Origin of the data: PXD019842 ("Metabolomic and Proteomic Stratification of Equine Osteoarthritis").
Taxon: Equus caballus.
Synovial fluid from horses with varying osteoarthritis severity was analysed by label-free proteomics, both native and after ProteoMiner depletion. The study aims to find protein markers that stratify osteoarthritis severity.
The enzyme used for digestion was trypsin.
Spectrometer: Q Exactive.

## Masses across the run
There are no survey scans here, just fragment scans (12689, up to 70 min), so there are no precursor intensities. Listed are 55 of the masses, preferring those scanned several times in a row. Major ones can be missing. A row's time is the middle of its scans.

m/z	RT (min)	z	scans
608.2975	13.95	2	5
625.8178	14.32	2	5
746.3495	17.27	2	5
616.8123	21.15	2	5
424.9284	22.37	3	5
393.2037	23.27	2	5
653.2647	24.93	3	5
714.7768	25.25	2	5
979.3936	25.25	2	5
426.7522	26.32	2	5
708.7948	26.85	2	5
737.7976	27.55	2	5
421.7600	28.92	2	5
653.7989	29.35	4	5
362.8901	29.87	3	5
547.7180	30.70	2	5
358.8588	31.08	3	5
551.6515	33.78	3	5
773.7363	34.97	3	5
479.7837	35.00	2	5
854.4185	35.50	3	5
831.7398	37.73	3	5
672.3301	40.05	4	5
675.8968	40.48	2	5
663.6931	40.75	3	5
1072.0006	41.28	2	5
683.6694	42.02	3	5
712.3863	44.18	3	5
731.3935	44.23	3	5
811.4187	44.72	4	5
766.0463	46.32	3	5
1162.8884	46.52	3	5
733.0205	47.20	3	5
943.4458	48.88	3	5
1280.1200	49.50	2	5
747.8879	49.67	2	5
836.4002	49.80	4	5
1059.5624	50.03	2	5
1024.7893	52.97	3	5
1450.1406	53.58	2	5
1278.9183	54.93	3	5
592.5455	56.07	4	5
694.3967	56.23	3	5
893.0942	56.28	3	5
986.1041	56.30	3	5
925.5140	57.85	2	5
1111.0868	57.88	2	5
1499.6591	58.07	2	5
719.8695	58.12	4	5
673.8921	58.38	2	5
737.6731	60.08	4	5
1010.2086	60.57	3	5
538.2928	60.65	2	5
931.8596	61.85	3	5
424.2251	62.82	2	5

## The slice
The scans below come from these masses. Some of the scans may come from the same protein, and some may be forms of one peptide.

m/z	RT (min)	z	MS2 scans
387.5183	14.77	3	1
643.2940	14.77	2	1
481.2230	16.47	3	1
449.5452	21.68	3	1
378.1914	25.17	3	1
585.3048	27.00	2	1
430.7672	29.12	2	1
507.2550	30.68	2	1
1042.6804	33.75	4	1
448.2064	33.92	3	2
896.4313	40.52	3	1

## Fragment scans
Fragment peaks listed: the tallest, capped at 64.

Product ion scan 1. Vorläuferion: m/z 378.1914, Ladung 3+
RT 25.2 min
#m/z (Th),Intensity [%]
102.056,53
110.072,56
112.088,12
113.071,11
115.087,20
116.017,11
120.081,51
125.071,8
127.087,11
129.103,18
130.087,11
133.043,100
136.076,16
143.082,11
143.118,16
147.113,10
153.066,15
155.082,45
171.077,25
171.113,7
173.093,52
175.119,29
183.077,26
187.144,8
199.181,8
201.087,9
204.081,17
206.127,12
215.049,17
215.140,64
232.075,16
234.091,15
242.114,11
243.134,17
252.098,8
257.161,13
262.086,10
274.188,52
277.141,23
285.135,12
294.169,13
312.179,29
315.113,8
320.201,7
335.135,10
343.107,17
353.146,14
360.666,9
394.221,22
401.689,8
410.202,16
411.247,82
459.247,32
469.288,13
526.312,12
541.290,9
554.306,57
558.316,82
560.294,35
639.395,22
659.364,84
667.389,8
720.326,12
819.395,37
Peaks accounted for: 274.188 is y2 +RV, 411.247 is y3 +H, 206.127 is y3^2, 558.316 is y4 +F, 659.364 is y5 +T, 819.395 is y6 +C[Carbamidomethyl], 410.202 is y6^2, 243.134 is b2 +LE, 257.161 is y2-17, 394.221 is y3-17, 541.290 is y4-17, 401.689 is y6-17^2, 215.140 is a2, 102.056 is imm E, 110.072 is imm H, 112.088 is imm R-17, 120.081 is imm F, 133.043 is imm C(cam)
Best match: LEAC[Carbamidomethyl]TFHRV
ID confidence: 99%
Not ruled out: none in contention
From: Serotransferrin (TF, P27425)

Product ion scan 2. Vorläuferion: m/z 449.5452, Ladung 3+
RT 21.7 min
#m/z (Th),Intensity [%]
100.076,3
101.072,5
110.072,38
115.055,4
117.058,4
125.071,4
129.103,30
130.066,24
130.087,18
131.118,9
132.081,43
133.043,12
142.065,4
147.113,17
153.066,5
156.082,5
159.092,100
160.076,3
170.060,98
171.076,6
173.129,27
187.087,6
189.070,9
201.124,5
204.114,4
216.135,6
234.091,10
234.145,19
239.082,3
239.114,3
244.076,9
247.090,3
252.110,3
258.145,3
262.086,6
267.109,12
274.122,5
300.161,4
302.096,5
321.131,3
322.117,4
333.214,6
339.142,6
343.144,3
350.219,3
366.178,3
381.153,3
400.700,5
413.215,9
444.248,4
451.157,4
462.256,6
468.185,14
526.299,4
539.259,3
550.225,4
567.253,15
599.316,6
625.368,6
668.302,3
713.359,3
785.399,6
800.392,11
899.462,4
Peaks accounted for: 147.113 is y1 +K, 234.145 is y2 +S, 333.214 is y3 +V, 462.256 is y4 +E, 599.316 is y5 +H, 300.161 is y5^2, 713.359 is y6 +N, 800.392 is y7 +S, 400.700 is y7^2, 899.462 is y8 +V, 129.103 is y1-18, 130.087 is y1-17, 216.135 is y2-18, 444.248 is y4-18, 321.131 is internal SNH-18, 339.142 is internal SNH, 366.178 is internal HEV, 381.153 is internal NHE, 468.185 is internal SNHE, 110.072 is imm H, 133.043 is imm C(cam), 159.092 is imm W
Best match: WC[Carbamidomethyl]TVSNHEVSK
ID confidence: 99%
Not ruled out: none in contention
From: Serotransferrin (TF, P27425)
Likely also present: LC[Carbamidomethyl]VLHEK (2+, m/z 449.75): 274.122 is b2, 413.215 is y3, 526.299 is y4, 625.368 is y5, 785.399 is y6

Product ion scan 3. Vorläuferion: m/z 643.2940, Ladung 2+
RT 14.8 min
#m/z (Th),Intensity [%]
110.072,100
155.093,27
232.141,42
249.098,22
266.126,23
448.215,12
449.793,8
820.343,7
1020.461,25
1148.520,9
Peaks accounted for: 232.141 is y2 +GR, 448.215 is y4 +TD, 820.343 is y7 +EQN[Deamidated], 1020.461 is y9 +TV, 1148.520 is y10 +Q, 266.126 is b2 +HQ, 249.098 is b2-17, 110.072 is imm H
Best match: HQTVEQN[Deamidated]TDGR
ID confidence: 90%
Not ruled out: HQTVEQ[Deamidated]NTDGR (prob. 10%)
From: Serotransferrin (TF, P27425)

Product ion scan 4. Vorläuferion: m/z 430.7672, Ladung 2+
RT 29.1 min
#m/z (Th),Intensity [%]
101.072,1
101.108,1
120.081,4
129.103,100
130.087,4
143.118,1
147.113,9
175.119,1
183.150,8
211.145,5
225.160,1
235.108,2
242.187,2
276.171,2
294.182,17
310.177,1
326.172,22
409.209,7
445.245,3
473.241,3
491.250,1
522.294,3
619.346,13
Peaks accounted for: 147.113 is y1 +K, 294.182 is y2 +F, 409.209 is y3 +D, 522.294 is y4 +L, 619.346 is y5 +P, 310.177 is y5^2, 242.187 is b2 +LK, 129.103 is y1-18, 130.087 is y1-17, 276.171 is y2-18, 225.160 is b2-17, 326.172 is internal PLD, 473.241 is internal PLDF, 101.108 is imm K, 120.081 is imm F
Best match: LKPLDFK
ID confidence: 90%
Not ruled out: none in contention
From: Antithrombin-III (SERPINC1, A0A9L0S3J2)

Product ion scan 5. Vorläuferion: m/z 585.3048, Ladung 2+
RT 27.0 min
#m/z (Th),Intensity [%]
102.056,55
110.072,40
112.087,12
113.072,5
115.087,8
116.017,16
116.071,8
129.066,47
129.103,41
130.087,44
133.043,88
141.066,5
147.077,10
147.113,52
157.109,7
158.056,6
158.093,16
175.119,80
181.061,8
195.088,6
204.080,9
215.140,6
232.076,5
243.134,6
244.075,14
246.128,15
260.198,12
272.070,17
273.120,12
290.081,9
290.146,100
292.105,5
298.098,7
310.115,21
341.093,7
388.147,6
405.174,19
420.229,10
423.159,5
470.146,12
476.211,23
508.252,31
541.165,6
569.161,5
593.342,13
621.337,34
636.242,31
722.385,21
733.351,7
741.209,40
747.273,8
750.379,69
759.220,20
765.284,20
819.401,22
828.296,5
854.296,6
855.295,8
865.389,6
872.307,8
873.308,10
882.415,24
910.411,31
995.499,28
Peaks accounted for: 147.113 is y1 +K, 260.198 is y2 +I, 420.229 is y3 +C[Carbamidomethyl], 508.252 is b4, 621.337 is b5 +L, 750.379 is b6 +E, 910.411 is b7 +C[Carbamidomethyl], 129.103 is y1-18, 130.087 is y1-17, 733.351 is b6-17, 593.342 is a5, 722.385 is a6, 882.415 is a7, 102.056 is imm E, 112.087 is imm R-17, 133.043 is imm C(cam)
Best match: RTSYLEC[Carbamidomethyl]IK
ID confidence: 99%
Not ruled out: none in contention
From: Serotransferrin (TF, P27425)
Likely also present: EC[Carbamidomethyl]C[Carbamidomethyl]HGDLLEC[Carbamidomethyl]ADDR (3+, m/z 583.89): 175.119 is y1, 290.081 is b2, 290.146 is y2, 405.174 is y3, 476.211 is y4, 636.242 is y5, 759.220 is b6, 765.284 is y6, 872.307 is b7

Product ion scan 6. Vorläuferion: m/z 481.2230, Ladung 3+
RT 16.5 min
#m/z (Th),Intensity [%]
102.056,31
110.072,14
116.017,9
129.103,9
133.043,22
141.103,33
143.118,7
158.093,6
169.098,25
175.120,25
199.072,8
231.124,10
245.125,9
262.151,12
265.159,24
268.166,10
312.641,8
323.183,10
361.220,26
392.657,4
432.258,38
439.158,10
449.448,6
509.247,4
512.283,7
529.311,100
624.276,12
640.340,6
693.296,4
Peaks accounted for: 175.120 is y1 +R, 262.151 is y2 +S, 361.220 is y3 +V, 432.258 is y4 +A, 529.311 is y5 +P, 265.159 is y5^2, 323.183 is b2 +[Carbamidomethyl]-KH, 509.247 is b4 +GE, 624.276 is b5 +D, 312.641 is b5^2, 392.657 is b6^2 +C[Carbamidomethyl], 158.093 is y1-17, 245.125 is y2-17, 512.283 is y5-17, 640.340 is y6-18, 141.103 is internal PA-28, 169.098 is internal PA, 268.166 is internal PAV, 439.158 is internal HGED, 102.056 is imm E, 110.072 is imm H, 133.043 is imm C(cam)
Best match: [Carbamidomethyl]-KHGEDC[Carbamidomethyl]EPAVSR
ID confidence: 65%
Not ruled out: KH[Carbamidomethyl]GEDC[Carbamidomethyl]EPAVSR (prob. 5%)
From: Histidine-rich glycoprotein (hrg, A0A915VF08), if the peptide is right

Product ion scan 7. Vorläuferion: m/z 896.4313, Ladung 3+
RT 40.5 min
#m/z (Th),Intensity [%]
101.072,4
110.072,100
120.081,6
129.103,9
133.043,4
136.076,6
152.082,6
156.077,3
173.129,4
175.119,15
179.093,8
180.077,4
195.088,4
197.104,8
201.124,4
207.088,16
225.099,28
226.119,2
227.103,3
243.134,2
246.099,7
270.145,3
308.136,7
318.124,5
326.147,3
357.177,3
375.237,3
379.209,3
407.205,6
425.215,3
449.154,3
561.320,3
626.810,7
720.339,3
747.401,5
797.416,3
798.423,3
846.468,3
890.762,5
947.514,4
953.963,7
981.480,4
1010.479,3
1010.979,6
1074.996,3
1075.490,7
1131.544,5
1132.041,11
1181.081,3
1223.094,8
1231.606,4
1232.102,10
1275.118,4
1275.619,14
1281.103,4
Peaks accounted for: 175.119 is y1 +R, 561.320 is y4 +LLC[Carbamidomethyl], 981.480 is y7 +EYQ, 626.810 is y9^2 +RD, 953.963 is y15^2, 1010.979 is y16^2 +N, 1075.490 is y17^2 +E, 1132.041 is y18^2 +L, 1232.102 is y20^2 +TV, 1275.619 is y21^2 +S, 225.099 is b2 +HS, 326.147 is b3 +T, 425.215 is b4 +V, 318.124 is y2-17, 1223.094 is y20-18^2, 207.088 is b2-18, 308.136 is b3-18, 407.205 is b4-18, 1231.606 is b11-18, 197.104 is a2, 890.762 is precursor-17^3, 173.129 is internal TV-28, 201.124 is internal TV, 227.103 is internal PQ[Deamidated], 243.134 is internal LE, 357.177 is internal LEN, 101.072 is imm Q, 110.072 is imm H, 133.043 is imm C(cam), 136.076 is imm Y
Best match: HSTVLENLPQ[Deamidated]EADRDEYQLLC[Carbamidomethyl]R
ID confidence: 65%
Not ruled out: HSTVLEN[Deamidated]LPQEADRDEYQLLC[Carbamidomethyl]R (prob. 15%)
From: Serotransferrin (TF, P27425), if the peptide is right

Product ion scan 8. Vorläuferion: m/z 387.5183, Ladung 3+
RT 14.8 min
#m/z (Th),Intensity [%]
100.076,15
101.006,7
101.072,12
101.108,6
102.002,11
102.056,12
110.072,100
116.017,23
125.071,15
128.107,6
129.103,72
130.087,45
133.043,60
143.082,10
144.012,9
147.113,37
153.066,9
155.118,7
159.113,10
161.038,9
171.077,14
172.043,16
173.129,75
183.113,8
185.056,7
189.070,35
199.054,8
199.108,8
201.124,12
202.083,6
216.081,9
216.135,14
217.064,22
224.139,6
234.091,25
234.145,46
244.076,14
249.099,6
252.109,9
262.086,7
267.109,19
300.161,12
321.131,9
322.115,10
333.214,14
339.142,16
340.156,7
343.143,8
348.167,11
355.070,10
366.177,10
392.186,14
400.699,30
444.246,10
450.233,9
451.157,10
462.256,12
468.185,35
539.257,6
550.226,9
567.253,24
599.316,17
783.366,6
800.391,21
Relative to scan 2, the neutral mass is about 186.08 Da lighter. The peaks in common include that scan's y1, y2, y3, y4, y5, y5^2, y7 and y7^2.
Peaks accounted for: 147.113 is y1 +K, 234.145 is y2 +S, 333.214 is y3 +V, 462.256 is y4 +E, 599.316 is y5 +H, 300.161 is y5^2, 800.391 is y7 +SN, 400.699 is y7^2, 450.233 is y8^2 +V, 262.086 is b2 +C[Carbamidomethyl]T, 129.103 is y1-18, 130.087 is y1-17, 216.135 is y2-18, 444.246 is y4-18, 783.366 is y7-17, 392.186 is y7-17^2, 244.076 is b2-18, 343.143 is b3-18, 133.043 is a1, 234.091 is a2, 173.129 is internal TV-28, 183.113 is internal TV-18, 201.124 is internal TV, 202.083 is internal SN, 249.099 is internal HE-18, 252.109 is internal NH, 267.109 is internal HE, 321.131 is internal SNH-18, 339.142 is internal SNH, 348.167 is internal HEV-18, 366.177 is internal HEV, 468.185 is internal SNHE, 101.108 is imm K, 102.056 is imm E, 110.072 is imm H
Best match: C[Carbamidomethyl]TVSNHEVSK
ID confidence: 99%
Not ruled out: none in contention
From: Serotransferrin (TF, P27425)

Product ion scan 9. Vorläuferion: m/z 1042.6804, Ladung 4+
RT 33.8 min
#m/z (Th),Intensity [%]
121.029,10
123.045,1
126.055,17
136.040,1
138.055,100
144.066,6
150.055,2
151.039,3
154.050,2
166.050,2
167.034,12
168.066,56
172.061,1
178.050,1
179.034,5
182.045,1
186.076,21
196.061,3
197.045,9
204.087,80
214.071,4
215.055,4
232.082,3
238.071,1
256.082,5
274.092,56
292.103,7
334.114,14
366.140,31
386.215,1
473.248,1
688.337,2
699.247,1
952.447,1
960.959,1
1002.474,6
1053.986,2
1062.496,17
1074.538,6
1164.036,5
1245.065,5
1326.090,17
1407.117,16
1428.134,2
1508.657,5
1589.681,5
Peaks accounted for: 386.215 is y4, 473.248 is y5 +S, 688.337 is y8 +GSA, 1074.538 is y11 +LC[Carbamidomethyl]I, 138.055 is ox HexNAc fragment, 144.066 is ox HexNAc fragment, 168.066 is ox HexNAc-2H2O, 186.076 is ox HexNAc-H2O, 204.087 is ox HexNAc, 274.092 is ox NeuAc-H2O, 292.103 is ox NeuAc, 366.140 is ox HexHexNAc, 960.959 is Y0^2, 1062.496 is Y1^2, 1164.036 is Y2^2, 1245.065 is Y3^2, 1326.090 is Y4^2, 1407.117 is Y5^2
Best match: RN[Glycan:HexNAc5Hex4NeuAc2]STLC[Carbamidomethyl]DLC[Carbamidomethyl]IGSASGPGR at M+1
ID confidence: 90%
Not ruled out: none in contention
From: Serotransferrin (TF, P27425) (or a close relative)

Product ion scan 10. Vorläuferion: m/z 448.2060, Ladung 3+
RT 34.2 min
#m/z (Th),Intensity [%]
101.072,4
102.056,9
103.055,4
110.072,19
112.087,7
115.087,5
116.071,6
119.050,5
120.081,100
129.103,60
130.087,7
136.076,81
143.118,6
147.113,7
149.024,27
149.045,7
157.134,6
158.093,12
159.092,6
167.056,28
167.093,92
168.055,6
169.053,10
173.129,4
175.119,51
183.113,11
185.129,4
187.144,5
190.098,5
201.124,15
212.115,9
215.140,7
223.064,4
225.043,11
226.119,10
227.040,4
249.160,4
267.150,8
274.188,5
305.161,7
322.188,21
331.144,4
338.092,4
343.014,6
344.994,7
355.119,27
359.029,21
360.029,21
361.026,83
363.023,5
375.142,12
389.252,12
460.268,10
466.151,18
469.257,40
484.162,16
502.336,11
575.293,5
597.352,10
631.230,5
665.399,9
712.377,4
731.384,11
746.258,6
Peaks accounted for: 175.119 is y1 +R, 322.188 is y2 +F, 469.257 is y3 +F, 597.352 is y4 +K, 712.377 is y5 +D, 355.119 is b2 +[Carbamidomethyl]-HC[Carbamidomethyl], 484.162 is b3 +E, 631.230 is b4 +F, 746.258 is b5 +D, 158.093 is y1-17, 305.161 is y2-17, 466.151 is b3-18, 167.093 is a1, 102.056 is imm E, 110.072 is imm H, 112.087 is imm R-17, 120.081 is imm F
Best match: [Carbamidomethyl]-HC[Carbamidomethyl]EFDKFFR
ID confidence: 50%
Not ruled out: H[Carbamidomethyl]C[Carbamidomethyl]EFDKFFR (prob. 40%)
From: Serotransferrin (TF, P27425)

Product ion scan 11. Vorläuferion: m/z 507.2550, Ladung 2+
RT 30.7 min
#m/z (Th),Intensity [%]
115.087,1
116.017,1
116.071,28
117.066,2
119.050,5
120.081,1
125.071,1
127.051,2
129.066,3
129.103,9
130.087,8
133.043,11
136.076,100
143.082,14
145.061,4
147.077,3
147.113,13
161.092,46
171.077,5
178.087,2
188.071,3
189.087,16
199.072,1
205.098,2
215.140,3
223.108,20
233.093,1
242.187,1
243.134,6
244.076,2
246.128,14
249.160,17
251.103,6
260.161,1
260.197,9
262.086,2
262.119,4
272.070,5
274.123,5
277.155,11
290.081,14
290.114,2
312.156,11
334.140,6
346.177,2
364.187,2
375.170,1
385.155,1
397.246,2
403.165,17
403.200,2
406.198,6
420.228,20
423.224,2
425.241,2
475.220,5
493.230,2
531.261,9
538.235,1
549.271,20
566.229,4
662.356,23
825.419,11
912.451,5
Against scan 5, this peptide measures about 156.10 Da lighter. Recurring here: that scan's y1, y2 and y3.
Peaks accounted for: 147.113 is y1 +K, 260.197 is y2 +I, 420.228 is y3 +C[Carbamidomethyl], 549.271 is y4 +E, 662.356 is y5 +L, 825.419 is y6 +Y, 912.451 is y7 +S, 189.087 is b2 +TS, 129.103 is y1-18, 130.087 is y1-17, 242.187 is y2-18, 403.200 is y3-17, 531.261 is y4-18, 171.077 is b2-18, 334.140 is b3-18, 161.092 is a2, 215.140 is internal LE-28, 223.108 is internal SY-28, 233.093 is internal SY-18, 243.134 is internal LE, 246.128 is internal C[Carbamidomethyl]I-28, 249.160 is internal YL-28, 251.103 is internal SY, 262.086 is internal EC[Carbamidomethyl]-28, 272.070 is internal EC[Carbamidomethyl]-18, 274.123 is internal C[Carbamidomethyl]I, 277.155 is internal YL, 290.081 is internal EC[Carbamidomethyl], 346.177 is internal SYL-18, 364.187 is internal SYL, 385.155 is internal LEC[Carbamidomethyl]-18, 403.165 is internal LEC[Carbamidomethyl], 406.198 is internal YLE, 493.230 is internal SYLE, 566.229 is internal YLEC[Carbamidomethyl], 133.043 is imm C(cam), 136.076 is imm Y
Best match: TSYLEC[Carbamidomethyl]IK
ID confidence: 99%
Not ruled out: none in contention
From: Serotransferrin (TF, P27425)

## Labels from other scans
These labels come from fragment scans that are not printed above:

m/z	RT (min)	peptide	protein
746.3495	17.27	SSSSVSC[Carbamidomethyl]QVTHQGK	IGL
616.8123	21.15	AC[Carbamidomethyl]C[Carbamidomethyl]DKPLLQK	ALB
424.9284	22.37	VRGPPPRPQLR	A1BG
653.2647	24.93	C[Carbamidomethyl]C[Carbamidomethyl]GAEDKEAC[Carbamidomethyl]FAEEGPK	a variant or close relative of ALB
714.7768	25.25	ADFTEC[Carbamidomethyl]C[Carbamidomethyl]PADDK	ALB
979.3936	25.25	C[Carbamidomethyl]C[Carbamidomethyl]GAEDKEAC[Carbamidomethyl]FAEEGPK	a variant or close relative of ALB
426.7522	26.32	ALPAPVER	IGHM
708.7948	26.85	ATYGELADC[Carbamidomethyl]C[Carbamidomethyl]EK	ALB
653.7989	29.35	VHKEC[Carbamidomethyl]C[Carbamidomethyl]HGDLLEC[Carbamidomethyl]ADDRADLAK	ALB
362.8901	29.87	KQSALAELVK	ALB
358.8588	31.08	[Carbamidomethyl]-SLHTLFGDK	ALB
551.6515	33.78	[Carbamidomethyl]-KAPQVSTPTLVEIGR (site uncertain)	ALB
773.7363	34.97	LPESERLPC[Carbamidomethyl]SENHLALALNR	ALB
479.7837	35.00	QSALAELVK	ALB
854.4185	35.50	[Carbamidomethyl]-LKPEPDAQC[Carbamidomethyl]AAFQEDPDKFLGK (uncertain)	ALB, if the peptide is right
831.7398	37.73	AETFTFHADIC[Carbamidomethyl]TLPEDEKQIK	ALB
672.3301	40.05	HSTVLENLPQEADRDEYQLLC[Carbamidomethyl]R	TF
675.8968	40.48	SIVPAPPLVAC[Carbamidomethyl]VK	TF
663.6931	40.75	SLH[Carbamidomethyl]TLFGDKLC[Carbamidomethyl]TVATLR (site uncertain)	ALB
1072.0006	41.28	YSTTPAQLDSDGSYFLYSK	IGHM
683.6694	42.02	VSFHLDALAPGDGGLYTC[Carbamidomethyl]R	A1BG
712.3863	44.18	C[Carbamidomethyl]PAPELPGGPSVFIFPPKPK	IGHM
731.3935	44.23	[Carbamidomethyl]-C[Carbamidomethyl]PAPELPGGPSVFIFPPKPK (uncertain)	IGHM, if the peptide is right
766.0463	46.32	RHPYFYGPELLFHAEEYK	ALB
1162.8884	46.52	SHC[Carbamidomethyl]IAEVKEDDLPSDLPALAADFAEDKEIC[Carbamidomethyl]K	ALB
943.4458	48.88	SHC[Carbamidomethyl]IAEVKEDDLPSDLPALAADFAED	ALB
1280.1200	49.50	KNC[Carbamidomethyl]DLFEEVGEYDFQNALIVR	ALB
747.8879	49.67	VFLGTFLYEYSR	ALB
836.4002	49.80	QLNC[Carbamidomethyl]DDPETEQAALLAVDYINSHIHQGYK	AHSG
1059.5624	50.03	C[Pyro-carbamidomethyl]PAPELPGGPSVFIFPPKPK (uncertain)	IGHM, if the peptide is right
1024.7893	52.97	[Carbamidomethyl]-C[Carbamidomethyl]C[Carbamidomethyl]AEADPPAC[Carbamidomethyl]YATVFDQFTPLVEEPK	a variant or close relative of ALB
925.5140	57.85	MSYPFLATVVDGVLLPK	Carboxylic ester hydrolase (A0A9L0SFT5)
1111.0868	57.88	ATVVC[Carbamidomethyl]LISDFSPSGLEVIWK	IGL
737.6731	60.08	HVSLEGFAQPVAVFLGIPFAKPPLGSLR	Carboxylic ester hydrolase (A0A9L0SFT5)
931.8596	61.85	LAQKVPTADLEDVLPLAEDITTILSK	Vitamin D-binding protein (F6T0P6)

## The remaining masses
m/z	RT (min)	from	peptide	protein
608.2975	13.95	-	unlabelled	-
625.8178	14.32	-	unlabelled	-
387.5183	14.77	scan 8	C[Carbamidomethyl]TVSNHEVSK	TF
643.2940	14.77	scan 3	HQTVEQN[Deamidated]TDGR (site uncertain)	TF
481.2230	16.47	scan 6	[Carbamidomethyl]-KHGEDC[Carbamidomethyl]EPAVSR (uncertain)	hrg, if the peptide is right
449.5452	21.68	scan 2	WC[Carbamidomethyl]TVSNHEVSK	TF
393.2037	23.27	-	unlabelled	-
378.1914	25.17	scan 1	LEAC[Carbamidomethyl]TFHRV	TF
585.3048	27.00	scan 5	RTSYLEC[Carbamidomethyl]IK	TF
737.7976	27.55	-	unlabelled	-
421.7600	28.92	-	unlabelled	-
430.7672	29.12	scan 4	LKPLDFK	SERPINC1
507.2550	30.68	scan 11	TSYLEC[Carbamidomethyl]IK	TF
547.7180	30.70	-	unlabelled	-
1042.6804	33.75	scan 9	RN[Glycan:HexNAc5Hex4NeuAc2]STLC[Carbamidomethyl]DLC[Carbamidomethyl]IGSASGPGR at M+1	TF (or a close relative)
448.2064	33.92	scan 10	[Carbamidomethyl]-HC[Carbamidomethyl]EFDKFFR (site uncertain)	TF
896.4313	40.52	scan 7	HSTVLENLPQ[Deamidated]EADRDEYQLLC[Carbamidomethyl]R (uncertain)	TF, if the peptide is right
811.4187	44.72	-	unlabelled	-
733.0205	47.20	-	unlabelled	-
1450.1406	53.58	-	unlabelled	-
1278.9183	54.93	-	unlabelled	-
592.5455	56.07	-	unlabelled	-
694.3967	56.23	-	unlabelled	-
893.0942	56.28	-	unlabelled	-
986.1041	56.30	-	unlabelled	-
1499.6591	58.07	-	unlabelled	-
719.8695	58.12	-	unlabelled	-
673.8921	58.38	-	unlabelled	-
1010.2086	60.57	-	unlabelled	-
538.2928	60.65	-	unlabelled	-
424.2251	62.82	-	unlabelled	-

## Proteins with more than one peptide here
- Scans 1, 2, 3, 5, 8, 9, 10 and 11: 8 peptides of Serotransferrin (TF, P27425). These scans cover residues 25-35, 58-66, 497-505, 514-531, 562-572 and 698-706 of its 706 residues. 1 of the peptides could also come from a close relative. Scan 7 may belong here too.